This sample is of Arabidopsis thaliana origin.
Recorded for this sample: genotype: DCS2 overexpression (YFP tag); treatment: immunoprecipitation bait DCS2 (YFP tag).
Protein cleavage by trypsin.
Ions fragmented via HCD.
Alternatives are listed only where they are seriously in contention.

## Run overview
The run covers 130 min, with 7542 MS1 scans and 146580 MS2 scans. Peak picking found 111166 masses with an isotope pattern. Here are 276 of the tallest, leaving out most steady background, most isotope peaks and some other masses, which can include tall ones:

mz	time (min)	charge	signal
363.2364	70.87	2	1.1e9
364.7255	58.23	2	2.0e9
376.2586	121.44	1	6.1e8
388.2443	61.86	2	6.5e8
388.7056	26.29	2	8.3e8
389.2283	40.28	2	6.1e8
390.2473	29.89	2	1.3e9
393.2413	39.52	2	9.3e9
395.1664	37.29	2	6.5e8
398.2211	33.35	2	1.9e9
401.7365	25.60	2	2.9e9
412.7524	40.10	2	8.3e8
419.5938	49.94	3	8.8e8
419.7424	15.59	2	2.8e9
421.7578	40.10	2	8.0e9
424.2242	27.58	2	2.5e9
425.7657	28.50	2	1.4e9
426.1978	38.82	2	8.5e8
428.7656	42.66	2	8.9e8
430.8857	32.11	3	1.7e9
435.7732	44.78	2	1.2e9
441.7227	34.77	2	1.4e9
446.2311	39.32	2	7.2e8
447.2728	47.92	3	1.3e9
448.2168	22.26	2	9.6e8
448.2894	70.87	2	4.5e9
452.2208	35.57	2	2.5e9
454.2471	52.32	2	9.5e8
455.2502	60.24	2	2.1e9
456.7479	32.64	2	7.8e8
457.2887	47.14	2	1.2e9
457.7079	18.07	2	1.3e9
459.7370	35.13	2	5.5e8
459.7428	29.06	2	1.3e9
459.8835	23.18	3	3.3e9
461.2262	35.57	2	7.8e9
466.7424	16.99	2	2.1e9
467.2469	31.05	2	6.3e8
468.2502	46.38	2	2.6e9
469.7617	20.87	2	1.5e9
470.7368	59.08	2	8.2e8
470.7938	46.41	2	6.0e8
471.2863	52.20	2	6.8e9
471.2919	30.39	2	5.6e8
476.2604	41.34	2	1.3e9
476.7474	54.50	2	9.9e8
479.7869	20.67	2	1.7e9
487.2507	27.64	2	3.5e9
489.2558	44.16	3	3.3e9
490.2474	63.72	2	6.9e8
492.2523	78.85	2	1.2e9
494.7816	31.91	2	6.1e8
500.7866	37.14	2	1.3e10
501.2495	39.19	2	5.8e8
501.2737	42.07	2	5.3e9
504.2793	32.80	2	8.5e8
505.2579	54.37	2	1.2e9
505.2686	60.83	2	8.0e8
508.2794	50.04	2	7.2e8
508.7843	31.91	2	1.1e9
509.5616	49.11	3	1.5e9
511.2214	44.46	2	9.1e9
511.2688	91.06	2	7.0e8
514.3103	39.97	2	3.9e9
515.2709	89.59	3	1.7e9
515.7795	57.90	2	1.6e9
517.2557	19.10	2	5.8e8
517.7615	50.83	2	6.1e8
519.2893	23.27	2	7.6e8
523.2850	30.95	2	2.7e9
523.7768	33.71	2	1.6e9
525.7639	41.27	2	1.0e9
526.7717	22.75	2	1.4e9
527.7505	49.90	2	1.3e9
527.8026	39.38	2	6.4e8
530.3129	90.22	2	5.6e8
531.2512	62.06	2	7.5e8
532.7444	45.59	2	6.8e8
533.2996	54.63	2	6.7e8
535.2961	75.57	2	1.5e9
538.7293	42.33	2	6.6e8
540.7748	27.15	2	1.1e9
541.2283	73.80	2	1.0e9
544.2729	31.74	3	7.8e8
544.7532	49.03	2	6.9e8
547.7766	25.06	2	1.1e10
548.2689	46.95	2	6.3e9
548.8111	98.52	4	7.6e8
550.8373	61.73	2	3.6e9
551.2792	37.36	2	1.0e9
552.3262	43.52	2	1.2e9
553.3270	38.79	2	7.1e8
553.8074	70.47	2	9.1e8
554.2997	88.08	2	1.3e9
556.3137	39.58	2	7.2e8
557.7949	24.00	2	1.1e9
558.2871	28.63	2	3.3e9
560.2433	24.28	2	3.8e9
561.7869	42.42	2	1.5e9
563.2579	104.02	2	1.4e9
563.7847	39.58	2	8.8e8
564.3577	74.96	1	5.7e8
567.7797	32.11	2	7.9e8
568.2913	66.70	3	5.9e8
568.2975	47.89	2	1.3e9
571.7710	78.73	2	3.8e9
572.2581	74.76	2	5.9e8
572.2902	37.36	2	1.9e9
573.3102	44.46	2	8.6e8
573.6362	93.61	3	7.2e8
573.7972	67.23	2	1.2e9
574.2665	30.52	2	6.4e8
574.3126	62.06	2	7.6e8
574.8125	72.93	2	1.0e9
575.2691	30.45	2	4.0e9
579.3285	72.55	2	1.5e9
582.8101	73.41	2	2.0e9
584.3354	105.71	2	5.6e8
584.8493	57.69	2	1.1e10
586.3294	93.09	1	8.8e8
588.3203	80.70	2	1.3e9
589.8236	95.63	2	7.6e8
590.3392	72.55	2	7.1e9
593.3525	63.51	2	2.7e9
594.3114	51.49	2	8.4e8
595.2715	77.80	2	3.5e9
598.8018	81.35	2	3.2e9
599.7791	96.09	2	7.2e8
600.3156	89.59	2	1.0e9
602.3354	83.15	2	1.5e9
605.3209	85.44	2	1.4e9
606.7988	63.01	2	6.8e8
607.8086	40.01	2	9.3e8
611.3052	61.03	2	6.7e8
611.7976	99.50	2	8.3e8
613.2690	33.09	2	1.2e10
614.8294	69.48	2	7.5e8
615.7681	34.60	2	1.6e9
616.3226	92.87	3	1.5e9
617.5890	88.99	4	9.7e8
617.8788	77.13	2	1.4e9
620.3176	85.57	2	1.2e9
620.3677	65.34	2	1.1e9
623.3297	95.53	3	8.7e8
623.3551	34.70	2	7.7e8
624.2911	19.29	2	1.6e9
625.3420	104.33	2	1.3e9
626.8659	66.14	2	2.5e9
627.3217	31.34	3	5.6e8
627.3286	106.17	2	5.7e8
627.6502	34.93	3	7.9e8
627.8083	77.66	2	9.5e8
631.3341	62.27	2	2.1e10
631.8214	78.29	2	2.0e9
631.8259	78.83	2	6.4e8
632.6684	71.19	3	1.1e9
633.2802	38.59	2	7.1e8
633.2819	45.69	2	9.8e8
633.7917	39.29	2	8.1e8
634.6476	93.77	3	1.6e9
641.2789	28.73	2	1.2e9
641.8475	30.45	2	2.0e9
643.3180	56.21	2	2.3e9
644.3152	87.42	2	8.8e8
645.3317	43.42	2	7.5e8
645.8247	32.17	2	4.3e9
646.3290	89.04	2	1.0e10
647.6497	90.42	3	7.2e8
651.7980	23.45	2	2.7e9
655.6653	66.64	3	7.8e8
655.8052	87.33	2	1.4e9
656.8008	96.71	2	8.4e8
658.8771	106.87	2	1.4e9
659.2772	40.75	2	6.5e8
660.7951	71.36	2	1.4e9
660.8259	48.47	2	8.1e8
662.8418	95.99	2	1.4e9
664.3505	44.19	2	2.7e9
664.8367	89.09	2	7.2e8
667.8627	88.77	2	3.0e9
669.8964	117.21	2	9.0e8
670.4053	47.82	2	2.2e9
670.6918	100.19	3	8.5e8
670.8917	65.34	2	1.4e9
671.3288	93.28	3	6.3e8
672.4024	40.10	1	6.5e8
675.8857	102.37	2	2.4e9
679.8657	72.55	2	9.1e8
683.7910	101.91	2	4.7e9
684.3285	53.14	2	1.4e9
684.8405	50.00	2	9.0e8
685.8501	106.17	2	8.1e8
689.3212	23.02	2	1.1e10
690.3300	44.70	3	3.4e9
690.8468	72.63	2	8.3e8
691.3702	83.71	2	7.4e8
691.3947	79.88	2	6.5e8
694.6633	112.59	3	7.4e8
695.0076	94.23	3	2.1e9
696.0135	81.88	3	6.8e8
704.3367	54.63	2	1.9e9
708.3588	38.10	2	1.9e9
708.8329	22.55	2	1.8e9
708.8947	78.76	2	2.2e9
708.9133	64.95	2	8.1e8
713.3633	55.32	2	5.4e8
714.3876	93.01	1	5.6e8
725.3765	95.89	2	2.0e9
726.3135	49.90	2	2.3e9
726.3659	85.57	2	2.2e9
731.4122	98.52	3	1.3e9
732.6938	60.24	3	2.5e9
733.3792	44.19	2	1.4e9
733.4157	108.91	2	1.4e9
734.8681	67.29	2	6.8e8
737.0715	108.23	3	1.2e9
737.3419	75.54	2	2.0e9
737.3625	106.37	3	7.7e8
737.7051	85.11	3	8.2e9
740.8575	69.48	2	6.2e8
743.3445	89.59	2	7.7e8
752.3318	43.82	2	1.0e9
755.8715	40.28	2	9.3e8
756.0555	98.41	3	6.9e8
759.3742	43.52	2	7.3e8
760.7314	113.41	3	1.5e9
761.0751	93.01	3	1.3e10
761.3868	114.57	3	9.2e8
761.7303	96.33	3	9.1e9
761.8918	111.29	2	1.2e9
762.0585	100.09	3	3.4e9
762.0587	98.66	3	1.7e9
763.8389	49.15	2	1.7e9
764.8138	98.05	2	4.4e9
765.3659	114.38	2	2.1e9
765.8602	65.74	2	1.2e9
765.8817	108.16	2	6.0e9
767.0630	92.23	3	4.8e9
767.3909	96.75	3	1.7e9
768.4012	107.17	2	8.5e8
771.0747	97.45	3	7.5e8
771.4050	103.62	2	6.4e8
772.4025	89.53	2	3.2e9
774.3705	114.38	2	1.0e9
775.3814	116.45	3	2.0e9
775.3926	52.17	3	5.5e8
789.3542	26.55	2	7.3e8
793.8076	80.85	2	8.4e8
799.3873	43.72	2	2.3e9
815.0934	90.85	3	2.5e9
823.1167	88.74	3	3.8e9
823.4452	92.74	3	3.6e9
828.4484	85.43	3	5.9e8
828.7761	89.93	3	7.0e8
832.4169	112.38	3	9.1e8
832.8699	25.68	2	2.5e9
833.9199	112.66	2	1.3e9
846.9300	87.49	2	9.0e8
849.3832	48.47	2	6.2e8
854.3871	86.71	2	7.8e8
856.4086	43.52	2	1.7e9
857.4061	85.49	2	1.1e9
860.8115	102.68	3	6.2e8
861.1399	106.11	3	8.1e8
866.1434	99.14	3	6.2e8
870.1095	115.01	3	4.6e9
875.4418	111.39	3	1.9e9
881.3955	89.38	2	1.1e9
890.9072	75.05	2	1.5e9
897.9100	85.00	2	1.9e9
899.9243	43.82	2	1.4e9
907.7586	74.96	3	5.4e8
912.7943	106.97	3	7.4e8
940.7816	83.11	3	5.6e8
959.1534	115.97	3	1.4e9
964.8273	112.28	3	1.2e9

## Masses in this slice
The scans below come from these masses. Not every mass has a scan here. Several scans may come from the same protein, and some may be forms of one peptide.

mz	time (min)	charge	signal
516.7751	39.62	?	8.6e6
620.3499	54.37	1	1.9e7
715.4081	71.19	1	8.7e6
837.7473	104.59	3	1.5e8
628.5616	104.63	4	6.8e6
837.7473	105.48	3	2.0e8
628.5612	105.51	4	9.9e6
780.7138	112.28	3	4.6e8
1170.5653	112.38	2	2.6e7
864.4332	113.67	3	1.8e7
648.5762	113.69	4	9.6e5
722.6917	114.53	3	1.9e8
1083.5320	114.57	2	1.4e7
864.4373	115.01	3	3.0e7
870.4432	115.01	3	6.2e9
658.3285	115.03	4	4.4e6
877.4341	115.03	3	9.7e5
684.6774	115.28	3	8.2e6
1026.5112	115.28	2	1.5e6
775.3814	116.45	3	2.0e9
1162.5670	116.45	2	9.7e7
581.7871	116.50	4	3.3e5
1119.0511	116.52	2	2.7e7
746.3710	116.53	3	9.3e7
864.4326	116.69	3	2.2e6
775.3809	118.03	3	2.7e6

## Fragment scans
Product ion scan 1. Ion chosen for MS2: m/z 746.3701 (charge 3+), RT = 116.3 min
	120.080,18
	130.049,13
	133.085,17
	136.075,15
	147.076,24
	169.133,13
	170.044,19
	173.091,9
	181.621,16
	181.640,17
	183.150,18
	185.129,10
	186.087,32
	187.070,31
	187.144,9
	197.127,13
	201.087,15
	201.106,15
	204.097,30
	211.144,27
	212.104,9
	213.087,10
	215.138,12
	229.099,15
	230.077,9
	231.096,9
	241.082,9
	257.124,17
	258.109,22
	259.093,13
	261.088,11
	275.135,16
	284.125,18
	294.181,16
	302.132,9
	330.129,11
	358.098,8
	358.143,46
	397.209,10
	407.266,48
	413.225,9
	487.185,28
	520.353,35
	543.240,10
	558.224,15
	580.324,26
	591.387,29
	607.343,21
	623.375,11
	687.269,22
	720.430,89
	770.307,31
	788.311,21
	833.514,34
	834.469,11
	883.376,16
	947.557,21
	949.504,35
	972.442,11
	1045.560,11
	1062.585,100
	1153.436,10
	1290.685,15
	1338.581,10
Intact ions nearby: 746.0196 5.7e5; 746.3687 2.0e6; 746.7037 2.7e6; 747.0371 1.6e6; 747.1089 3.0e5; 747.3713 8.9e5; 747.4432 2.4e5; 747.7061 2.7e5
Interpretation: IPPVLAELNDPMEEAETIANA, 99%
Protein: DEAD-box ATP-dependent RNA helicase 35 (RH35, Q9LU46)
Peak annotations: internal PV-CO 169.133; internal AE-CO 173.091; a2 183.150; internal LA 185.129; y2-H2O 186.087; y2-NH3 187.070; internal TI-CO 187.144; internal PV 197.127; internal AE 201.087; internal PM-CO 201.106; y2 204.097; b2 211.144; internal DP 213.087; internal TI 215.138; internal PM 229.099; internal ND 230.077; internal ET 231.096; internal EE-H2O 241.082; y3-H2O 257.124; y3-NH3 258.109; internal EE 259.093; y3 275.135; internal PPV 294.181; internal EEA 330.129; internal PME 358.143; b4 407.266; internal PMEE 487.185; b5 520.353; internal PMEEA 558.224; b6 591.387; internal PPVLAE 607.343; internal PVLAEL 623.375; internal PMEEAE 687.269; b7 720.430; b8 833.514; b9 947.557; b10-NH3 1045.560; b10 1062.585; b12 1290.685

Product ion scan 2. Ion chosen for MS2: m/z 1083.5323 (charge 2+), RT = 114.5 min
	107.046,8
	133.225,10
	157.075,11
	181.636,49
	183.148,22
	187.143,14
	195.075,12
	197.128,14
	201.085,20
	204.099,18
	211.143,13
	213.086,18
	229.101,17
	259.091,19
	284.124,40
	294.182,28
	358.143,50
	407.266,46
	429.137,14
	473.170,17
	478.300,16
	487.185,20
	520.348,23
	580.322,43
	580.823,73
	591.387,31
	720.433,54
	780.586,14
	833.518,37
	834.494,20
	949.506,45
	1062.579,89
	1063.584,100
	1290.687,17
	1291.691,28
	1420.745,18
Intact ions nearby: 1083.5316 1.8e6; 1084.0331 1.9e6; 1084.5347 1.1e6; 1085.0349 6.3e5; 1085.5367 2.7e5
Compared with scan 1, this peptide measures about 71.04 Da lighter. Shared peaks include scan 1's b2, b4, b5, b6, b7, b8, b10 and b12. Moved by the same mass: that scan's y3 to 204.099 (y2 here).
Interpretation: IPPVLAELNDPMEEAETIAN, 90%
Protein: DEAD-box ATP-dependent RNA helicase 35 (RH35, Q9LU46)
Peak annotations: a2 183.148; y2 204.099; b2 211.143; internal PPV 294.182; internal PME 358.143; b4 407.266; internal DPME 473.170; internal PPVLA 478.300; internal PMEE 487.185; b5 520.348; b6 591.387; b7 720.433; b8 833.518; b10 1062.579; b10 iso1 1063.584; b12 1290.687

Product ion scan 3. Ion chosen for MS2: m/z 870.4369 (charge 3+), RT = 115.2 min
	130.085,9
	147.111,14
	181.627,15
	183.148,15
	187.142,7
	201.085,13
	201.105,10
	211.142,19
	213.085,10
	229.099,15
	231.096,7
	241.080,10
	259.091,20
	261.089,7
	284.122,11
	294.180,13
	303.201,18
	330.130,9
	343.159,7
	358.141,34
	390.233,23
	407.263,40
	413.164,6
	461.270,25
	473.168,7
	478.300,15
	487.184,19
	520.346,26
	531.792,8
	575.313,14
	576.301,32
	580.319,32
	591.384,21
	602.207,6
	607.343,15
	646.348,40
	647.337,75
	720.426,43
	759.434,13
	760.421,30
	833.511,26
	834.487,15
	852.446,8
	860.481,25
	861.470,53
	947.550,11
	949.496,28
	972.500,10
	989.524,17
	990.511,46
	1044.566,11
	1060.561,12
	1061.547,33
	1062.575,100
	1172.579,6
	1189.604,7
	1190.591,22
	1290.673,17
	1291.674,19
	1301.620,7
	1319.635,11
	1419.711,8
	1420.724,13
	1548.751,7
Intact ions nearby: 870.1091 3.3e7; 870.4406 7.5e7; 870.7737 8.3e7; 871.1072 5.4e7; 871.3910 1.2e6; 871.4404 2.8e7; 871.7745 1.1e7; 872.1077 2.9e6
Compared with scan 1, this peptide measures about 372.20 Da heavier. The peaks in common include that scan's b4, b5, b6, b7, b8, b9, b10 and b12. Shifted by that mass: that scan's y2 to 576.301 (y6 here), y3 to 647.337 (y7 here).
Interpretation: IPPVLAELNDPMEEAETIAN[Deamidated]ASGVK, 70%
Protein: DEAD-box ATP-dependent RNA helicase 35 (RH35, Q9LU46), if the peptide is right
Peak annotations: y1-NH3 130.085; y1 147.111; a2 183.148; internal AE 201.085; internal PM-CO 201.105; b2 211.142; internal DP 213.085; internal PM 229.099; internal ET 231.096; internal EE-H2O 241.080; internal EE 259.091; internal ME 261.089; internal PPV 294.180; y3 303.201; internal EEA 330.130; internal LND 343.159; internal PME 358.141; y4 390.233; b4 407.263; y5 461.270; internal DPME 473.168; internal PPVLA 478.300; internal PMEE 487.184; b5 520.346; y6 576.301; b6 591.384; internal PPVLAE 607.343; y7 647.337; b7 720.426; y8 760.421; b8 833.511; y9 861.470; b9 947.550; y10-H2O 972.500; y10 990.511; b10-H2O 1044.566; y11 1061.547; b10 1062.575; y12-H2O 1172.579; y12 1190.591; b12 1290.673; b12 iso1 1291.674; y13-H2O 1301.620; y13 1319.635; b13 1419.711; b13 iso1 1420.724; b14 1548.751

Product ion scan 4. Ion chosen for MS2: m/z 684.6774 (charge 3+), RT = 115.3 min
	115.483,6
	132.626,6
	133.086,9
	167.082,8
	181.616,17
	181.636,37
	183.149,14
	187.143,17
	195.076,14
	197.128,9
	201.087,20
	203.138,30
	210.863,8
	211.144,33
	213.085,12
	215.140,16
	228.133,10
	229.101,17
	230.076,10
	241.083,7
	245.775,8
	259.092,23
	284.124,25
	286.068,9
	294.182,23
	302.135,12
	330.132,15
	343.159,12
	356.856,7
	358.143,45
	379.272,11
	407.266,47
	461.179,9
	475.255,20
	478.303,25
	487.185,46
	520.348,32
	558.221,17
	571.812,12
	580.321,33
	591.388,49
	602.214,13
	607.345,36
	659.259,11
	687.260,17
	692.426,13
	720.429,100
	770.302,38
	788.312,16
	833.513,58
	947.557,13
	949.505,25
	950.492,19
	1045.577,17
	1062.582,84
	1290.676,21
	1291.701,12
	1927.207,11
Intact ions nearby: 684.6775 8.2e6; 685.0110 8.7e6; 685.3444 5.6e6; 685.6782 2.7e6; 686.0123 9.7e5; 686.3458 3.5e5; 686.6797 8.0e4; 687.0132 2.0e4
Against scan 2, this peptide measures about 114.04 Da lighter. Recurring here: scan 2's b2, b4, b5, b6, b7, b8, b10 and b12.
Interpretation: IPPVLAELNDPMEEAETIA, 99%
Protein: DEAD-box ATP-dependent RNA helicase 35 (RH35, Q9LU46)
Peak annotations: a2 183.149; y2 203.138; b2 211.144; internal AET-H2O 284.124; internal PPV 294.182; internal AET 302.135; internal EEA 330.132; internal LND 343.159; internal PME 358.143; a4 379.272; b4 407.266; internal PPVLA 478.303; internal PMEE 487.185; b5 520.348; internal PMEEA 558.221; b6 591.388; internal PPVLAE 607.345; b7 720.429; b8 833.513; b9 947.557; b10 1062.582; b12 1290.676

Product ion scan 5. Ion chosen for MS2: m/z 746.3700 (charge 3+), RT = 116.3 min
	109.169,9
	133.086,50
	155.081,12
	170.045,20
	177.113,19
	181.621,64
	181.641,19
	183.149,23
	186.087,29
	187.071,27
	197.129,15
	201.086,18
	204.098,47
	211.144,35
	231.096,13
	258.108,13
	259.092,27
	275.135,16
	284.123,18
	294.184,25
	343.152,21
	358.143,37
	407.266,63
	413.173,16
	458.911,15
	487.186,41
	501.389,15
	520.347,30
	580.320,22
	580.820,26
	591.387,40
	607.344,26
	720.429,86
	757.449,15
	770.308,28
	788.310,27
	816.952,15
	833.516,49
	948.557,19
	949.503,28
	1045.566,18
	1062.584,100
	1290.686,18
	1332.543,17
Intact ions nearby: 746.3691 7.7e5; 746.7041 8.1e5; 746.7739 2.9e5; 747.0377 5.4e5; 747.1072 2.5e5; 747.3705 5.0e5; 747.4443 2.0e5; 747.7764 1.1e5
Same precursor as scan 1 and at about the same time. The peaks in common include that scan's b5, b6, b7, b8, b10, b12, y2 and y3.
Interpretation: IPPVLAELNDPMEEAETIANA, 99%
Protein: DEAD-box ATP-dependent RNA helicase 35 (RH35, Q9LU46)
Peak annotations: a2 183.149; y2-H2O 186.087; y2-NH3 187.071; internal PV 197.129; internal AE 201.086; y2 204.098; b2 211.144; internal ET 231.096; y3-NH3 258.108; internal EE 259.092; y3 275.135; internal PME 358.143; b4 407.266; internal PMEE 487.186; b5 520.347; b6 591.387; internal PPVLAE 607.344; b7 720.429; b8 833.516; b10 1062.584; b12 1290.686

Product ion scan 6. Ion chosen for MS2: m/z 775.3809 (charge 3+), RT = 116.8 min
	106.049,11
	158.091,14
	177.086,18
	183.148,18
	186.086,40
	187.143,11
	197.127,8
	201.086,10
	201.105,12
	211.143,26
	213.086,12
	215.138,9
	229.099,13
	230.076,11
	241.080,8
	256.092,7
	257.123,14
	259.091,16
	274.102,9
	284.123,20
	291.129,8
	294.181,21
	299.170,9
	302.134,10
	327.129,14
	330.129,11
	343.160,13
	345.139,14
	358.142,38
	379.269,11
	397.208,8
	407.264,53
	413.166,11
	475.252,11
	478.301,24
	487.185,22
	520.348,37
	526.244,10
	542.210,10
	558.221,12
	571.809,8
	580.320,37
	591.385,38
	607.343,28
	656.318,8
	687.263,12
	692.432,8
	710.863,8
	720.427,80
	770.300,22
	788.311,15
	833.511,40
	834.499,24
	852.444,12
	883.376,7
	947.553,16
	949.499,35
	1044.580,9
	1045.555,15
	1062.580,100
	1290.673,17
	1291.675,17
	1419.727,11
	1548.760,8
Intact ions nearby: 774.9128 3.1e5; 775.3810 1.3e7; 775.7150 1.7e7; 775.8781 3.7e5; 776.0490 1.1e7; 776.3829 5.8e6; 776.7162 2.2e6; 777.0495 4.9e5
Against scan 1, this peptide measures about 87.03 Da heavier. Recurring here: that scan's b4, b5, b6, b7, b8, b9, b10 and b12. Shifted by that mass: that scan's y2 to 291.129 (y3 here).
Interpretation: IPPVLAELNDPMEEAETIANAS, 99%
Protein: DEAD-box ATP-dependent RNA helicase 35 (RH35, Q9LU46)
Peak annotations: y1 106.049; internal AN-CO 158.091; y2 177.086; a2 183.148; internal AN 186.086; internal TI-CO 187.143; internal PV 197.127; internal AE 201.086; internal PM-CO 201.105; b2 211.143; internal DP 213.086; internal TI 215.138; internal PM 229.099; internal ND 230.076; internal EE-H2O 241.080; internal ANA 257.123; internal EE 259.091; y3-NH3 274.102; internal AET-H2O 284.123; y3 291.129; internal PPV 294.181; internal IAN 299.170; internal AET 302.134; internal NDP 327.129; internal EEA 330.129; internal LND 343.160; y4-NH3 345.139; internal PME 358.142; a4 379.269; b4 407.264; y5 475.252; internal PPVLA 478.301; internal PMEE 487.185; b5 520.348; internal PMEEA 558.221; b6 591.385; internal PPVLAE 607.343; internal PMEEAE 687.263; a7 692.432; b7 720.427; b8 833.511; b9 947.553; b10-NH3 1045.555; b10 1062.580; b12 1290.673; b12 iso1 1291.675; b13 1419.727; b14 1548.760

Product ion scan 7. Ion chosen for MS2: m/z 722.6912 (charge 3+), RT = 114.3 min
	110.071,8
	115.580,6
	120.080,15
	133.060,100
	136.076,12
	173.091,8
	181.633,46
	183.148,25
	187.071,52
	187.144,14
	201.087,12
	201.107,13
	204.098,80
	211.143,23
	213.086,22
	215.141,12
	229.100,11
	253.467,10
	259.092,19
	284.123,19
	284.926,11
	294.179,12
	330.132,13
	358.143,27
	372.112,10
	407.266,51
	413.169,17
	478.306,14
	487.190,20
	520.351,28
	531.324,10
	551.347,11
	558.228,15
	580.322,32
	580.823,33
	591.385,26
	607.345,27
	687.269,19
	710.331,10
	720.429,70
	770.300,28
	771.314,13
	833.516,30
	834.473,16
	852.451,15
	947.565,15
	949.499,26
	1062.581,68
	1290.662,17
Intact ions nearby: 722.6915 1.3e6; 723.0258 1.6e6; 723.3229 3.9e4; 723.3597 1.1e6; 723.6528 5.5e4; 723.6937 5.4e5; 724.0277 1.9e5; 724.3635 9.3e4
Same neutral mass as scan 2, at another charge and at about the same time. Recurring here: scan 2's b4, b5, b6, b7, b8, b10, b12 and y2.
Interpretation: IPPVLAELNDPMEEAETIAN, 99%
Protein: DEAD-box ATP-dependent RNA helicase 35 (RH35, Q9LU46)
Peak annotations: y1 133.060; internal AE-CO 173.091; a2 183.148; y2-NH3 187.071; internal TI-CO 187.144; internal AE 201.087; internal PM-CO 201.107; y2 204.098; b2 211.143; internal DP 213.086; internal TI 215.141; internal PM 229.100; internal EE 259.092; internal PPV 294.179; internal EEA 330.132; internal PME 358.143; b4 407.266; b5 520.351; b6 591.385; internal PPVLAE 607.345; internal PMEEAE 687.269; b7 720.429; b8 833.516; b9 947.565; b10 1062.581; b12 1290.662

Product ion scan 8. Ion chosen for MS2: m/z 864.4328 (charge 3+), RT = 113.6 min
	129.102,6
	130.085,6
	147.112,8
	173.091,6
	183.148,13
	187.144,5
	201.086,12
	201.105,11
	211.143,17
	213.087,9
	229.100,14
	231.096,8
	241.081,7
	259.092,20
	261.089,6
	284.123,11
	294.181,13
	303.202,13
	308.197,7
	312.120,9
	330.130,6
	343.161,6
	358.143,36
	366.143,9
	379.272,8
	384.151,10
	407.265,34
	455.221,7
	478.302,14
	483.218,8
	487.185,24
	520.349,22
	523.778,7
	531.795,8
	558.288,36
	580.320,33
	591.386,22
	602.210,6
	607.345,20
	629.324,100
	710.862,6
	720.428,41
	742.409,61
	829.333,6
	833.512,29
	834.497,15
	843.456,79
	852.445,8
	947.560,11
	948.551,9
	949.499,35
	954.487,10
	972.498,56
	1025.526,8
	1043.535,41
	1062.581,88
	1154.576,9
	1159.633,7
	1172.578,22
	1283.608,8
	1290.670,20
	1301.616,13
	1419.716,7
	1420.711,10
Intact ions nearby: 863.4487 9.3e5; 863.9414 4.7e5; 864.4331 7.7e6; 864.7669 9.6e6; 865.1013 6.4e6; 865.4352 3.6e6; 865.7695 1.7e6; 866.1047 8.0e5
Compared with scan 6, the neutral mass is about 267.16 Da heavier. The peaks in common include that scan's b5, b6, b7, b8, b9, b10, b12 and b13. Moved by the same mass: scan 6's y3 to 558.288 (y6 here), y5 to 742.409 (y8 here).
Interpretation: IPPVLAELNDPMEEAETIAN[Ammonia-loss]ASGVK, 70%
Protein: DEAD-box ATP-dependent RNA helicase 35 (RH35, Q9LU46), if the peptide is right
Peak annotations: y1-H2O 129.102; y1-NH3 130.085; y1 147.112; internal AE-CO 173.091; a2 183.148; internal AE 201.086; internal PM-CO 201.105; b2 211.143; internal DP 213.087; internal PM 229.100; internal ET 231.096; internal EE-H2O 241.081; internal EE 259.092; internal ME 261.089; internal PPV 294.181; y3 303.202; b3 308.197; internal EEA-H2O 312.120; internal EEA 330.130; internal LND 343.161; internal PME 358.143; a4 379.272; b4 407.265; internal PPVLA 478.302; internal PMEE 487.185; b5 520.349; y6 558.288; b6 591.386; internal PPVLAE 607.345; y7 629.324; b7 720.428; y8 742.409; b8 833.512; y9 843.456; b9 947.560; y10-H2O 954.487; y10 972.498; y11-H2O 1025.526; y11 1043.535; b10 1062.581; y12-H2O 1154.576; b11 1159.633; y12 1172.578; y13-H2O 1283.608; b12 1290.670; y13 1301.616; b13 1419.716; b13 iso1 1420.711

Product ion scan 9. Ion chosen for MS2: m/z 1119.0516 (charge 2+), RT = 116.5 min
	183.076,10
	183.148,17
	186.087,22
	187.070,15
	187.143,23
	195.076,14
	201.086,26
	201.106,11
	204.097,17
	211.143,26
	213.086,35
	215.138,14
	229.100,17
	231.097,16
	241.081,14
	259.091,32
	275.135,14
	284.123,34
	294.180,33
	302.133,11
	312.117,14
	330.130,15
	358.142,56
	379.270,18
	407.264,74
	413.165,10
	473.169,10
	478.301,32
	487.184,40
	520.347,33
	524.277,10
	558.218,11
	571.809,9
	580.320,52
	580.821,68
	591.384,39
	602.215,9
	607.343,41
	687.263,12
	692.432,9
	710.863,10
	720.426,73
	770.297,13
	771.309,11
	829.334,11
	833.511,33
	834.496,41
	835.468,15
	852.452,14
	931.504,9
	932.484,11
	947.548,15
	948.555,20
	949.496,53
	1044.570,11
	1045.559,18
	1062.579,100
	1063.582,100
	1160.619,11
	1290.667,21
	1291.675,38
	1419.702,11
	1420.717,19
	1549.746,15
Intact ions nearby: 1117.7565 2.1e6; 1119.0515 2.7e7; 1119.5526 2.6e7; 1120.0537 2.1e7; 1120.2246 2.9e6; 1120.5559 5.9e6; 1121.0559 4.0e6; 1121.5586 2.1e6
Same neutral mass as scan 1, in a different charge state and at about the same time. Shared peaks include that scan's b6, b7, b8, b9, b10, b12, y2 and y3.
Interpretation: IPPVLAELNDPMEEAETIANA, 99%
Protein: DEAD-box ATP-dependent RNA helicase 35 (RH35, Q9LU46)
Peak annotations: a2 183.148; y2-H2O 186.087; y2-NH3 187.070; y2 204.097; b2 211.143; y3 275.135; internal AET-H2O 284.123; internal PPV 294.180; internal AET 302.133; internal EEA-H2O 312.117; internal EEA 330.130; internal PME 358.142; a4 379.270; b4 407.264; internal DPME 473.169; internal PPVLA 478.301; internal PMEE 487.184; b5 520.347; internal PMEEA 558.218; b6 591.384; internal PPVLAE 607.343; internal PMEEAE 687.263; a7 692.432; b7 720.426; b8 833.511; b9 947.548; b10-H2O 1044.570; b10-NH3 1045.559; b10 1062.579; b10 iso1 1063.582; b12 1290.667; b13 1419.702

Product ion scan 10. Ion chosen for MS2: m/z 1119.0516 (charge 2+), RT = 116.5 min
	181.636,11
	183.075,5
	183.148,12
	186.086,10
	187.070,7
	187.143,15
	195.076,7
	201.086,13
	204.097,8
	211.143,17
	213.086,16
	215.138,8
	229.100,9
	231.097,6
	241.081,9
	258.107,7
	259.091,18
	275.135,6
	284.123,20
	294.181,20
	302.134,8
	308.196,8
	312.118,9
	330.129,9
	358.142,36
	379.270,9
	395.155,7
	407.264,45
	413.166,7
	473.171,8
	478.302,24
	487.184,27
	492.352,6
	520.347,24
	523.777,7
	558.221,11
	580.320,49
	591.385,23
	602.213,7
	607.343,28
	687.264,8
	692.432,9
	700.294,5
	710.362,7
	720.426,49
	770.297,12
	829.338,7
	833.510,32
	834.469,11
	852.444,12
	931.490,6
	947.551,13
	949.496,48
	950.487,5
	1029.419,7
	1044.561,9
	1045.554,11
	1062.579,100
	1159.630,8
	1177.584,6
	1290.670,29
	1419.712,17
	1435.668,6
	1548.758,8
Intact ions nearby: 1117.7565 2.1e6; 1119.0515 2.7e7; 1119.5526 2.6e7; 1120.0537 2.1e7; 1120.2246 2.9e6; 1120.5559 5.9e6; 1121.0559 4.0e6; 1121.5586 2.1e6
Same precursor as scan 9 and at about the same time. The peaks in common include that scan's b7, b8, b9, b10, b12, b13, y2 and y3.
Interpretation: IPPVLAELNDPMEEAETIANA, 98%
Protein: DEAD-box ATP-dependent RNA helicase 35 (RH35, Q9LU46)
Peak annotations: internal AE-H2O 183.075; a2 183.148; y2-H2O 186.086; y2-NH3 187.070; internal TI-CO 187.143; internal AE 201.086; y2 204.097; b2 211.143; internal DP 213.086; internal TI 215.138; internal PM 229.100; internal ET 231.097; internal EE-H2O 241.081; y3-NH3 258.107; internal EE 259.091; y3 275.135; internal AET-H2O 284.123; internal PPV 294.181; internal AET 302.134; b3 308.196; internal EEA-H2O 312.118; internal EEA 330.129; internal PME 358.142; a4 379.270; b4 407.264; internal DPME 473.171; internal PPVLA 478.302; internal PMEE 487.184; a5 492.352; b5 520.347; internal PMEEA 558.221; b6 591.385; internal PPVLAE 607.343; internal PMEEAE 687.264; a7 692.432; b7 720.426; b8 833.510; b9 947.551; b10-H2O 1044.561; b10-NH3 1045.554; b10 1062.579; b11 1159.630; b12 1290.670; b13 1419.712; b14 1548.758

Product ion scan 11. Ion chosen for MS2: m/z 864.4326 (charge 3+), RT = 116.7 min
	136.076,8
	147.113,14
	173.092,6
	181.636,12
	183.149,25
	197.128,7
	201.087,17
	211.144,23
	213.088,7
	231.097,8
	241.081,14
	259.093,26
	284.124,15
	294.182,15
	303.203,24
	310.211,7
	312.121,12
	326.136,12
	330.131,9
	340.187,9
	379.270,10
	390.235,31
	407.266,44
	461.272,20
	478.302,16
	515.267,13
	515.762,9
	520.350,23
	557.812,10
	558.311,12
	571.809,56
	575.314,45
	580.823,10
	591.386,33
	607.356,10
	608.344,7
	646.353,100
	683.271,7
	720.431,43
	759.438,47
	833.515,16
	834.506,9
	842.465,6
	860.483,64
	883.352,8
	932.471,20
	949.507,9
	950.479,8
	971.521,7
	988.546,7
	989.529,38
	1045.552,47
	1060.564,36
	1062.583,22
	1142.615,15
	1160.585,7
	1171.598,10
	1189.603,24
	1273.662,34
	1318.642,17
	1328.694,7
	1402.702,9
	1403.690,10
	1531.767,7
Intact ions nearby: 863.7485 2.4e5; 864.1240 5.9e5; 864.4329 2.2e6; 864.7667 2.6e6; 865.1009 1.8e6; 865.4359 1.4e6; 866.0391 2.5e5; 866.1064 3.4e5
Compared with scan 6, this peptide measures about 267.16 Da heavier. The peaks in common include that scan's b2, b4, b5, b6, b7 and b8.
Interpretation: IPPVLAELN[Ammonia-loss]DPMEEAETIANASGVK, 70%
Protein: DEAD-box ATP-dependent RNA helicase 35 (RH35, Q9LU46), if the peptide is right
Peak annotations: y1 147.113; internal AE-CO 173.092; a2 183.149; internal PV 197.128; internal AE 201.087; b2 211.144; internal DP 213.088; internal ET 231.097; internal EE-H2O 241.081; internal EE 259.093; internal PPV 294.182; y3 303.203; internal PVL 310.211; internal EEA-H2O 312.121; internal LN[Ammonia-loss]D 326.136; internal EEA 330.131; a4 379.270; y4 390.235; b4 407.266; y5 461.272; internal PPVLA 478.302; b5 520.350; y6 575.314; b6 591.386; y7 646.353; b7 720.431; y8 759.438; b8 833.515; y9 860.483; y10-H2O 971.521; y10 989.529; b10 1045.552; y11 1060.564; b11 1142.615; y12-H2O 1171.598; y12 1189.603; b12 1273.662; y13 1318.642; b13 1402.702

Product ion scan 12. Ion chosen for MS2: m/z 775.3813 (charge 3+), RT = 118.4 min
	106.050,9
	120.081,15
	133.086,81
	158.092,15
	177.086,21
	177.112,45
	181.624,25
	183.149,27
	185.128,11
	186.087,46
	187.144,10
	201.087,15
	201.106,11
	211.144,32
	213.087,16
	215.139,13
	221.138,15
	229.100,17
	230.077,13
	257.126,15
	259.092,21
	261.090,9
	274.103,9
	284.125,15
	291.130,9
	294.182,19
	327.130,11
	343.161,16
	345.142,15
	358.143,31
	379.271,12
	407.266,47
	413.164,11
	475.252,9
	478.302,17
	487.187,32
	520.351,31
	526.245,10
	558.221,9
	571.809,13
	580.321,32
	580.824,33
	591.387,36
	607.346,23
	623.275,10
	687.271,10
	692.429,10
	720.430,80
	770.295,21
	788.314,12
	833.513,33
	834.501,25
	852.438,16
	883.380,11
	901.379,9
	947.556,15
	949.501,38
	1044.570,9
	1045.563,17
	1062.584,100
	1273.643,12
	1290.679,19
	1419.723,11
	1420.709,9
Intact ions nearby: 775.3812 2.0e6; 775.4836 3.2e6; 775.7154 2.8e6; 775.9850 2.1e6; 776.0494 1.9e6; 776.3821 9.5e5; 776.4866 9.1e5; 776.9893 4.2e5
The same precursor as scan 6, but 2 min later. Recurring here: that scan's b9, b10, b12, b13, y1, y2, y3 and y5.
Interpretation: IPPVLAELNDPMEEAETIANAS, 99%
Protein: DEAD-box ATP-dependent RNA helicase 35 (RH35, Q9LU46)
Peak annotations: y1 106.050; y2 177.086; a2 183.149; b2 211.144; internal ANA 257.126; y3-NH3 274.103; y3 291.130; internal PPV 294.182; internal NDP 327.130; internal LND 343.161; y4-NH3 345.142; internal PME 358.143; a4 379.271; b4 407.266; y5 475.252; internal PPVLA 478.302; internal PMEE 487.187; b5 520.351; internal PMEEA 558.221; b6 591.387; internal PPVLAE 607.346; internal PMEEAE 687.271; b7 720.430; b8 833.513; b9 947.556; b10-H2O 1044.570; b10-NH3 1045.563; b10 1062.584; b12-NH3 1273.643; b12 1290.679; b13 1419.723

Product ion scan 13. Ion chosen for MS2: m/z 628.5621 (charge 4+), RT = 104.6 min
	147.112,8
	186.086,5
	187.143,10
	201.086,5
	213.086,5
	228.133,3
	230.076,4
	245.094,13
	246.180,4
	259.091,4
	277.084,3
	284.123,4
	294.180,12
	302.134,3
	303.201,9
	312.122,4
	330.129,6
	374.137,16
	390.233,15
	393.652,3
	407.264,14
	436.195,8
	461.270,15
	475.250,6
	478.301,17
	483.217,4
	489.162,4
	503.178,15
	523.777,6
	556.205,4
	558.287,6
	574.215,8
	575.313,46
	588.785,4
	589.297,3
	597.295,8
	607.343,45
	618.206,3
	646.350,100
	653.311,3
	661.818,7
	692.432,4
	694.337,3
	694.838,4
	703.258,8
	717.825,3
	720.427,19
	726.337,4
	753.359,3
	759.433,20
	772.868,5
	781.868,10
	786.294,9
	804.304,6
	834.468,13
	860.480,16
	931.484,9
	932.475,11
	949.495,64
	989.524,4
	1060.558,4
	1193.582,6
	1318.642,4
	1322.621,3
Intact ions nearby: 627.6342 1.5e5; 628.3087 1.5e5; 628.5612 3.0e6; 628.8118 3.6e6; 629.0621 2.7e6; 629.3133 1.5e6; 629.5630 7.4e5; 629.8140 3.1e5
Interpretation: PPVLAELNDPM[Oxidation]EEAETIANASGVK, 99%
Protein: DEAD-box ATP-dependent RNA helicase 35 (RH35, Q9LU46)
Peak annotations: y1 147.112; internal AN 186.086; internal AE 201.086; internal DP 213.086; internal LN 228.133; internal ND 230.076; internal PM[Oxidation] 245.094; y2 246.180; internal EE 259.091; internal M[Oxidation]E 277.084; internal AET-H2O 284.123; b3 294.180; internal AET 302.134; y3 303.201; internal EEA 330.129; internal PM[Oxidation]E 374.137; y4 390.233; b4 407.264; y5 461.270; b5 478.301; internal DPM[Oxidation]E 489.162; internal PM[Oxidation]EE 503.178; y6-NH3 558.287; internal PM[Oxidation]EEA 574.215; y6 575.313; b6 607.343; y7 646.350; a7 692.432; internal PM[Oxidation]EEAE 703.258; b7 720.427; y8 759.433; y15-H2O 2+ 772.868; y15 2+ 781.868; b8 834.468; y9 860.480; b9-H2O 931.484; b9-NH3 932.475; b9 949.495; y10 989.524; y11 1060.558; b11 1193.582; y13 1318.642; b12 1322.621

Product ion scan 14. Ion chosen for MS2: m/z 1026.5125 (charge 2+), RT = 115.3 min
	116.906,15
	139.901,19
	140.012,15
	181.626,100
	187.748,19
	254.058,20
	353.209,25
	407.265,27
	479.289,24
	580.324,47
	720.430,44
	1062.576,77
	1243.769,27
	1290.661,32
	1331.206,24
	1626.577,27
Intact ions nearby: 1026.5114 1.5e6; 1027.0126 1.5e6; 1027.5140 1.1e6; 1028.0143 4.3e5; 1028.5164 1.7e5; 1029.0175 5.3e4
Same neutral mass as scan 4, at another charge and at about the same time. The peaks in common include scan 4's b4, b7, b10 and b12.
Interpretation: IPPVLAELNDPMEEAETIA, 60%
Protein: DEAD-box ATP-dependent RNA helicase 35 (RH35, Q9LU46), if the peptide is right
Peak annotations: b4 407.265; b7 720.430; b10 1062.576; b12 1290.661

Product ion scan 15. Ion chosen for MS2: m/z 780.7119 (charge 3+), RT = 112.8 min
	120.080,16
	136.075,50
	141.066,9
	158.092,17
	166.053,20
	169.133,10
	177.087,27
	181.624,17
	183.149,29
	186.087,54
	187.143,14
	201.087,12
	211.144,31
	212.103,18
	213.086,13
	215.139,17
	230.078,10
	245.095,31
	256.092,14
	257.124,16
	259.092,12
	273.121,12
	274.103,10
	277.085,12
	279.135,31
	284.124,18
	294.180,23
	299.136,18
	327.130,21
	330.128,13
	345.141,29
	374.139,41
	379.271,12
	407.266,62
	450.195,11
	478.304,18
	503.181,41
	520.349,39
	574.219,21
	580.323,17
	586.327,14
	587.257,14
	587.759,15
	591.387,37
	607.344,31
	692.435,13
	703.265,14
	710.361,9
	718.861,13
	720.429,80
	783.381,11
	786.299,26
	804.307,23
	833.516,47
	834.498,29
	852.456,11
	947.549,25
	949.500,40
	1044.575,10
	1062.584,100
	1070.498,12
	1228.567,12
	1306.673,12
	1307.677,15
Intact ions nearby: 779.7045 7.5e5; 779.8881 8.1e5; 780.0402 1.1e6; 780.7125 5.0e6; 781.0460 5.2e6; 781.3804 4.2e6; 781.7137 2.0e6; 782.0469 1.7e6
Against scan 12, this peptide measures about 15.99 Da heavier. Shared peaks include that scan's b4, b5, b6, b7, b8, b9, b10 and y2. Shifted by that mass: scan 12's b12 to 1306.673.
Interpretation: IPPVLAELNDPM[Oxidation]EEAETIANAS, 90%
Protein: DEAD-box ATP-dependent RNA helicase 35 (RH35, Q9LU46)
Peak annotations: y2 177.087; a2 183.149; b2 211.144; internal ANA 257.124; y3-H2O 273.121; y3-NH3 274.103; internal PPV 294.180; internal NDP 327.130; internal EEA 330.128; y4-NH3 345.141; internal PM[Oxidation]E 374.139; a4 379.271; b4 407.266; internal PPVLA 478.304; internal PM[Oxidation]EE 503.181; b5 520.349; internal PM[Oxidation]EEA 574.219; b6 591.387; internal PPVLAE 607.344; a7 692.435; internal PM[Oxidation]EEAE 703.265; b7 720.429; b8 833.516; b9 947.549; b10-H2O 1044.575; b10 1062.584; b12 1306.673; b12 iso1 1307.677

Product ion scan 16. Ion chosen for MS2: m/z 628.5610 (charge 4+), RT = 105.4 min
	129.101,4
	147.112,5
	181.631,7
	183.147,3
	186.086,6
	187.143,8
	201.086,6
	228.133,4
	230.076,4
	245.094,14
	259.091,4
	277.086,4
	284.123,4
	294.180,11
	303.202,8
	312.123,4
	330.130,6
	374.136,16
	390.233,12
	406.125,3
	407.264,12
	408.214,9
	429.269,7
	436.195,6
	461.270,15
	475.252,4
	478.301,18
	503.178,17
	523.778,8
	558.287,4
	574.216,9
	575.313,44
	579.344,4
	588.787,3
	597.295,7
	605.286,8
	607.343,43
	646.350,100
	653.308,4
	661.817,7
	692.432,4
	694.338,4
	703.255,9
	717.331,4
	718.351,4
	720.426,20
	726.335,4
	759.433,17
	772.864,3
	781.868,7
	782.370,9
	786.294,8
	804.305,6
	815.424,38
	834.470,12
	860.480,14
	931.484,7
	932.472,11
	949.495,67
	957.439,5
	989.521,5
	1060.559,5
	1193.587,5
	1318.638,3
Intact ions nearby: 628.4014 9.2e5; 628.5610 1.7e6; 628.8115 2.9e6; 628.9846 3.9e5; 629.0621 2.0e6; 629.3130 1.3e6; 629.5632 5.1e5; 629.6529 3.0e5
Same precursor as scan 13. Shared peaks include that scan's y6, y7, y8, y9, y10, y11, y13 and y15 2+.
Interpretation: PPVLAELNDPM[Oxidation]EEAETIANASGVK, 99%
Protein: DEAD-box ATP-dependent RNA helicase 35 (RH35, Q9LU46)
Peak annotations: y1-H2O 129.101; y1 147.112; internal AN 186.086; internal AE 201.086; internal LN 228.133; internal ND 230.076; internal PM[Oxidation] 245.094; internal EE 259.091; internal M[Oxidation]E 277.086; b3 294.180; y3 303.202; internal EEA 330.130; internal PM[Oxidation]E 374.136; y4 390.233; internal M[Oxidation]EE 406.125; b4 407.264; y5 461.270; b5 478.301; internal PM[Oxidation]EE 503.178; y6-NH3 558.287; internal PM[Oxidation]EEA 574.216; y6 575.313; a6 579.344; b6 607.343; y7 646.350; a7 692.432; internal PM[Oxidation]EEAE 703.255; b7 720.426; y8 759.433; y15-H2O 2+ 772.864; y15 2+ 781.868; y15 2+ iso1 782.370; b8 834.470; y9 860.480; b9-H2O 931.484; b9-NH3 932.472; b9 949.495; y10 989.521; y11 1060.559; b11 1193.587; y13 1318.638

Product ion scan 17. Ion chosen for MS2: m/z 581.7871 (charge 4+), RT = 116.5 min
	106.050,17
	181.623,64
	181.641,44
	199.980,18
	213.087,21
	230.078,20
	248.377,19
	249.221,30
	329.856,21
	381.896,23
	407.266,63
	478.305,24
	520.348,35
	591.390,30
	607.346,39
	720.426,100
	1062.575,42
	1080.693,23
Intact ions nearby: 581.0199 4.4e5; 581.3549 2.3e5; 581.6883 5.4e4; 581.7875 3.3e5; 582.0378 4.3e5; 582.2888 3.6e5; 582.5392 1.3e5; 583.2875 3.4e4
Same neutral mass as scan 6, in a different charge state and at about the same time. Shared peaks include scan 6's b4, b5, b6, b7, b10 and y1.
Interpretation: IPPVLAELNDPMEEAETIANAS, 90%
Protein: DEAD-box ATP-dependent RNA helicase 35 (RH35, Q9LU46)
Peak annotations: y1 106.050; internal DP 213.087; internal ND 230.078; b4 407.266; internal PPVLA 478.305; b5 520.348; b6 591.390; internal PPVLAE 607.346; b7 720.426; b10 1062.575

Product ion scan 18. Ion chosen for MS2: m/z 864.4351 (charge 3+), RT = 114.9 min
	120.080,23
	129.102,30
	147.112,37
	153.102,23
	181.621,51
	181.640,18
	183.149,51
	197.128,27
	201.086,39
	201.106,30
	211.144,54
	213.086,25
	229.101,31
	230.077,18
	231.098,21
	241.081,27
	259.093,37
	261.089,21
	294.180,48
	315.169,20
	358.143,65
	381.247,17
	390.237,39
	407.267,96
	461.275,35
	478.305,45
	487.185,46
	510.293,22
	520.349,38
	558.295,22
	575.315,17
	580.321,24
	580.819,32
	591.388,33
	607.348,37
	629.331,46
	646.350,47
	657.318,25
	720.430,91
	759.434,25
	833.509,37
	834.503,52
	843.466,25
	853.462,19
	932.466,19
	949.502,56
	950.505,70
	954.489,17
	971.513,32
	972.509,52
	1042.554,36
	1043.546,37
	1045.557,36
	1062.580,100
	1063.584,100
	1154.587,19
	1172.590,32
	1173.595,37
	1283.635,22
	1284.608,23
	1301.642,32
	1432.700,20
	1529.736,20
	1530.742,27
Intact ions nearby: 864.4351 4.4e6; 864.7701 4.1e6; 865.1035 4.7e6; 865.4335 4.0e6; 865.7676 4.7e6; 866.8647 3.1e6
Interpretation: no peptide assigned

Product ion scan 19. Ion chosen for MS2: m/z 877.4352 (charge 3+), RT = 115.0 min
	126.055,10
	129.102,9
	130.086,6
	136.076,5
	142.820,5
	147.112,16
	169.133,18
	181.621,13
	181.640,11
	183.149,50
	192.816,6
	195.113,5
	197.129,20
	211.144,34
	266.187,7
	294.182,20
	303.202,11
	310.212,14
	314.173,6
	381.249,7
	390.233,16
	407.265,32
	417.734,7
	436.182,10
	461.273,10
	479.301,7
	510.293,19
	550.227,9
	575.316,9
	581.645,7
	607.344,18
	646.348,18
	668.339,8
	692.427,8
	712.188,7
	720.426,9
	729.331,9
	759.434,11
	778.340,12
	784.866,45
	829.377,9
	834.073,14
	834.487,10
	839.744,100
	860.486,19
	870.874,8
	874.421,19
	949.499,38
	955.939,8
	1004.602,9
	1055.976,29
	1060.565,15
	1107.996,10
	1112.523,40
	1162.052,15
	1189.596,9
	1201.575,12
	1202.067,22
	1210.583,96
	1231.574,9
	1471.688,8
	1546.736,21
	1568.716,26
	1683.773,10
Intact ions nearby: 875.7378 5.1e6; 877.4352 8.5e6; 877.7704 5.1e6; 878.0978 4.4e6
Compared with scan 12, the neutral mass is about 306.16 Da heavier. Shared peaks include that scan's b2, b4 and b7.
Interpretation: IPPVLAELNDPMEEAETIANASGVK plus a sodium ion in place of a proton (+21.982 Da), site not determined, 90%
Protein: DEAD-box ATP-dependent RNA helicase 35 (RH35, Q9LU46)
Peak annotations: y1-H2O 129.102; y1-NH3 130.086; y1 147.112; internal PV-CO 169.133; a2 183.149; internal PP 195.113; internal PV 197.129; b2 211.144; internal PPV 294.182; y3 303.202; internal PVL 310.212; internal LAE 314.173; internal PVLA 381.249; y4 390.233; b4 407.265; y5 461.273; internal PVLAE 510.293; y6 575.316; internal PPVLAE 607.344; y7 646.348; b7 720.426; y8 759.434; y15 2+ 784.866; y24 3+ 839.744; y9 860.486; y18 2+ 955.939; y20 2+ 1055.976; y11 1060.565; y21 2+ 1112.523; y22 2+ 1162.052; y12 1189.596; y23-H2O 2+ 1201.575; y23-NH3 2+ 1202.067; y23 2+ 1210.583; y14 1471.688; y15 1568.716; y16 1683.773

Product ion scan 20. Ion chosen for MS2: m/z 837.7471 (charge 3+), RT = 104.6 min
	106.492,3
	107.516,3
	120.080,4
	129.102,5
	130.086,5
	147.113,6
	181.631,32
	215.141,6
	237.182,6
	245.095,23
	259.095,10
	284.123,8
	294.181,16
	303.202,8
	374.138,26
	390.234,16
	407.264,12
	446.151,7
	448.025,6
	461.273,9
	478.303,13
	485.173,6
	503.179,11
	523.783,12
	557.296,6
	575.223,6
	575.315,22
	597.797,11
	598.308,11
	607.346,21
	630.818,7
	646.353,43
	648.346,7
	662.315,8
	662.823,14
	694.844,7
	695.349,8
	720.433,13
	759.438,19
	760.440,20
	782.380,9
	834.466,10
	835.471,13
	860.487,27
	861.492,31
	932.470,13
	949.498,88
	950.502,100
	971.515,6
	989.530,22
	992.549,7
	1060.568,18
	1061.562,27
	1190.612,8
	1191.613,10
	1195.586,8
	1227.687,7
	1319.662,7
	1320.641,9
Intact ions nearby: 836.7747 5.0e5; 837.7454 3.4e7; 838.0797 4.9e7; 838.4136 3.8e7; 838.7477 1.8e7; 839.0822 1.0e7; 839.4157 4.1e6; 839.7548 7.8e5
Same neutral mass as scan 13, at another charge and at about the same time. The peaks in common include scan 13's y4, y5, y6, y7, y8, y9, y10 and y11.
Interpretation: PPVLAELNDPM[Oxidation]EEAETIANASGVK, 99%
Protein: DEAD-box ATP-dependent RNA helicase 35 (RH35, Q9LU46)
Peak annotations: y1-H2O 129.102; y1-NH3 130.086; y1 147.113; internal TI 215.141; internal PM[Oxidation] 245.095; internal EE 259.095; b3 294.181; y3 303.202; internal PM[Oxidation]E 374.138; y4 390.234; b4 407.264; y5 461.273; b5 478.303; internal PM[Oxidation]EE 503.179; y6-H2O 557.296; y6 575.315; b6 607.346; y7 646.353; b7 720.433; y8 759.438; b8 834.466; y9 860.487; b9-NH3 932.470; b9 949.498; b9 iso1 950.502; y10-H2O 971.515; y10 989.530; y11 1060.568

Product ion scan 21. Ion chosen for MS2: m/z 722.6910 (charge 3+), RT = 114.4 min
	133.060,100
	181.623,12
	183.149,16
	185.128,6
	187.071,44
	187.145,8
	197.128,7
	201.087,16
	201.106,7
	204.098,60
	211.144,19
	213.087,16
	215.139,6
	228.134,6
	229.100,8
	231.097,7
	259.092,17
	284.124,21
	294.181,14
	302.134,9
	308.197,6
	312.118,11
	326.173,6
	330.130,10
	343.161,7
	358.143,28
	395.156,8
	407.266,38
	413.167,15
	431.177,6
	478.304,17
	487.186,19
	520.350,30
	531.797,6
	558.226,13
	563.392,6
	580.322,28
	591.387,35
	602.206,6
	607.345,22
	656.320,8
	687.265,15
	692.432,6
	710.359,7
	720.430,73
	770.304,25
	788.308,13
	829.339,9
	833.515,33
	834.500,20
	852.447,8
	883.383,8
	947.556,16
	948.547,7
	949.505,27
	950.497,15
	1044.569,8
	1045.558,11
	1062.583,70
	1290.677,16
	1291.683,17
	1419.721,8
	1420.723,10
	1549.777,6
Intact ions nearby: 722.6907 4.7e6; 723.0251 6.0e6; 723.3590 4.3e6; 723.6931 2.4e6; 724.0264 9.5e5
Same precursor as scan 7 and at about the same time. The peaks in common include scan 7's b6, b7, b8, b9, b10, b12, y1 and y2.
Interpretation: IPPVLAELNDPMEEAETIAN, 99%
Protein: DEAD-box ATP-dependent RNA helicase 35 (RH35, Q9LU46)
Peak annotations: y1 133.060; a2 183.149; internal LA 185.128; y2-NH3 187.071; internal TI-CO 187.145; internal PV 197.128; internal AE 201.087; internal PM-CO 201.106; y2 204.098; b2 211.144; internal DP 213.087; internal TI 215.139; internal LN 228.134; internal PM 229.100; internal ET 231.097; internal EE 259.092; internal AET-H2O 284.124; internal PPV 294.181; internal AET 302.134; b3 308.197; internal EEA-H2O 312.118; internal EEA 330.130; internal LND 343.161; internal PME 358.143; b4 407.266; internal EAET 431.177; internal PPVLA 478.304; internal PMEE 487.186; b5 520.350; internal PMEEA 558.226; a6 563.392; b6 591.387; internal PPVLAE 607.345; internal PMEEAE 687.265; a7 692.432; b7 720.430; b8 833.515; b9 947.556; b10-H2O 1044.569; b10-NH3 1045.558; b10 1062.583; b12 1290.677; b12 iso1 1291.683; b13 1419.721; b13 iso1 1420.723

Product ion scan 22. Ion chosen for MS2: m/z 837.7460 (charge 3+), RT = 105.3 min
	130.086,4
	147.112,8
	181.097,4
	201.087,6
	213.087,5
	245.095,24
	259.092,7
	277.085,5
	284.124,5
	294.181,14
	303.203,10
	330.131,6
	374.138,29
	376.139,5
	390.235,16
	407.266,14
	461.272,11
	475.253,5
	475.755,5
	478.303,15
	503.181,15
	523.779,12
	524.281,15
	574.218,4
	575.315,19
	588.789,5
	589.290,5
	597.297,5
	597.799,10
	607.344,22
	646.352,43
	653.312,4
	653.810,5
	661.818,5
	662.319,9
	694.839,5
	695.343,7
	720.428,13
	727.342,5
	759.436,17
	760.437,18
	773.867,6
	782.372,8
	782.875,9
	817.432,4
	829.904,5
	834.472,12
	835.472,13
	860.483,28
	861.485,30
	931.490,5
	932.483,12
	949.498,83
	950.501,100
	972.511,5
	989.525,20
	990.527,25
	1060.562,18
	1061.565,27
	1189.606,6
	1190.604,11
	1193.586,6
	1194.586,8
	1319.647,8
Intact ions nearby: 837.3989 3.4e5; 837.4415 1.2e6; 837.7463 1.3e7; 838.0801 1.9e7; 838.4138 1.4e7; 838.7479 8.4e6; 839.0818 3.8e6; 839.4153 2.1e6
Same neutral mass as scan 16, at another charge and at about the same time. Recurring here: scan 16's y4, y5, y6, y7, y8, y9, y10 and y11.
Interpretation: PPVLAELNDPM[Oxidation]EEAETIANASGVK, 99%
Protein: DEAD-box ATP-dependent RNA helicase 35 (RH35, Q9LU46)
Peak annotations: y1-NH3 130.086; y1 147.112; internal AE 201.087; internal DP 213.087; internal PM[Oxidation] 245.095; internal EE 259.092; internal M[Oxidation]E 277.085; b3 294.181; y3 303.203; internal EEA 330.131; internal PM[Oxidation]E 374.138; y4 390.235; b4 407.266; y5 461.272; b5 478.303; internal PM[Oxidation]EE 503.181; internal PM[Oxidation]EEA 574.218; y6 575.315; b6 607.344; y7 646.352; b7 720.428; y8 759.436; b8 834.472; b8 iso1 835.472; y9 860.483; b9-H2O 931.490; b9 949.498; y10 989.525; y10 iso1 990.527; y11 1060.562; y12 1189.606; b11 1193.586; b11 iso1 1194.586

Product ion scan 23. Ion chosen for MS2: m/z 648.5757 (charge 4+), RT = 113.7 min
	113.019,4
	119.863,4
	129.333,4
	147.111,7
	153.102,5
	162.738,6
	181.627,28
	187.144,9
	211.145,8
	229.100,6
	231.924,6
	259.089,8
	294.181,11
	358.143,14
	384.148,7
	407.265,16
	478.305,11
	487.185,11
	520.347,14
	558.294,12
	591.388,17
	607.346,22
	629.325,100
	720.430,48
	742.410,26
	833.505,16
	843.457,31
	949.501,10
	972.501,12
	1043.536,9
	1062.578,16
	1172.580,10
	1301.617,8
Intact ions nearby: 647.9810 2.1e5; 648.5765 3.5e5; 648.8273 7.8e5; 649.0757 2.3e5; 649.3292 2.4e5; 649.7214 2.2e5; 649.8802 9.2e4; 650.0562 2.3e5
Relative to scan 19, the neutral mass is about 39.01 Da lighter. Shared peaks include that scan's b2, b4, b7 and y1.
Interpretation: IPPVLAELNDPMEEAETIAN[Ammonia-loss]ASGVK, 70%
Protein: DEAD-box ATP-dependent RNA helicase 35 (RH35, Q9LU46), if the peptide is right
Peak annotations: y1 147.111; b2 211.145; internal PM 229.100; internal PPV 294.181; internal PME 358.143; b4 407.265; internal PPVLA 478.305; internal PMEE 487.185; b5 520.347; y6 558.294; b6 591.388; internal PPVLAE 607.346; y7 629.325; b7 720.430; y8 742.410; b8 833.505; y9 843.457; y10 972.501; y11 1043.536; b10 1062.578; y12 1172.580; y13 1301.617

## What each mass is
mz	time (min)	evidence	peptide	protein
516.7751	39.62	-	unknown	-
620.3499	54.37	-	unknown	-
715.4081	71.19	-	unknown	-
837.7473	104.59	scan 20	PPVLAELNDPM[Oxidation]EEAETIANASGVK	RH35
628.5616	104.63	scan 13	PPVLAELNDPM[Oxidation]EEAETIANASGVK	RH35
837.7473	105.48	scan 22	PPVLAELNDPM[Oxidation]EEAETIANASGVK	RH35
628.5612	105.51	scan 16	PPVLAELNDPM[Oxidation]EEAETIANASGVK	RH35
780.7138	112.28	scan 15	IPPVLAELNDPM[Oxidation]EEAETIANAS	RH35
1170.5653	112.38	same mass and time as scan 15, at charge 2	IPPVLAELNDPM[Oxidation]EEAETIANAS	RH35
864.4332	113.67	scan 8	IPPVLAELNDPMEEAETIAN[Ammonia-loss]ASGVK (uncertain)	RH35, if the peptide is right
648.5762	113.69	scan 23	IPPVLAELNDPMEEAETIAN[Ammonia-loss]ASGVK (uncertain)	RH35, if the peptide is right
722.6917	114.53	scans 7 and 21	IPPVLAELNDPMEEAETIAN	RH35
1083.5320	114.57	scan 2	IPPVLAELNDPMEEAETIAN	RH35
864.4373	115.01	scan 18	unknown	-
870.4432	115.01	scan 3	IPPVLAELNDPMEEAETIAN[Deamidated]ASGVK (uncertain)	RH35, if the peptide is right
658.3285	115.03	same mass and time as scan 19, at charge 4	IPPVLAELNDPMEEAETIANASGVK, carrying a sodium ion in place of a proton (+21.982 Da) at an undetermined site	RH35
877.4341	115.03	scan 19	IPPVLAELNDPMEEAETIANASGVK, carrying a sodium ion in place of a proton (+21.982 Da) at an undetermined site	RH35
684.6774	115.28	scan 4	IPPVLAELNDPMEEAETIA	RH35
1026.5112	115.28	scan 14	IPPVLAELNDPMEEAETIA (uncertain)	RH35, if the peptide is right
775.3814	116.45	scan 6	IPPVLAELNDPMEEAETIANAS	RH35
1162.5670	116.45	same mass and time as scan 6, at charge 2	IPPVLAELNDPMEEAETIANAS	RH35
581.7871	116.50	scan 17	IPPVLAELNDPMEEAETIANAS	RH35
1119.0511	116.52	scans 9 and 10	IPPVLAELNDPMEEAETIANA	RH35
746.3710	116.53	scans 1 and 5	IPPVLAELNDPMEEAETIANA	RH35
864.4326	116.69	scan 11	IPPVLAELN[Ammonia-loss]DPMEEAETIANASGVK (uncertain)	RH35, if the peptide is right
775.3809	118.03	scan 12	IPPVLAELNDPMEEAETIANAS	RH35

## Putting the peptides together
- Scans 1, 2, 4, 5, 6, 7, 9, 10, 12, 13, 15, 16, 17, 19, 20, 21 and 22: 6 peptides of DEAD-box ATP-dependent RNA helicase 35 (RH35, Q9LU46). These scans cover residues 524-548 of its 591 residues. Scans 3, 8, 11, 14 and 23 may belong here too.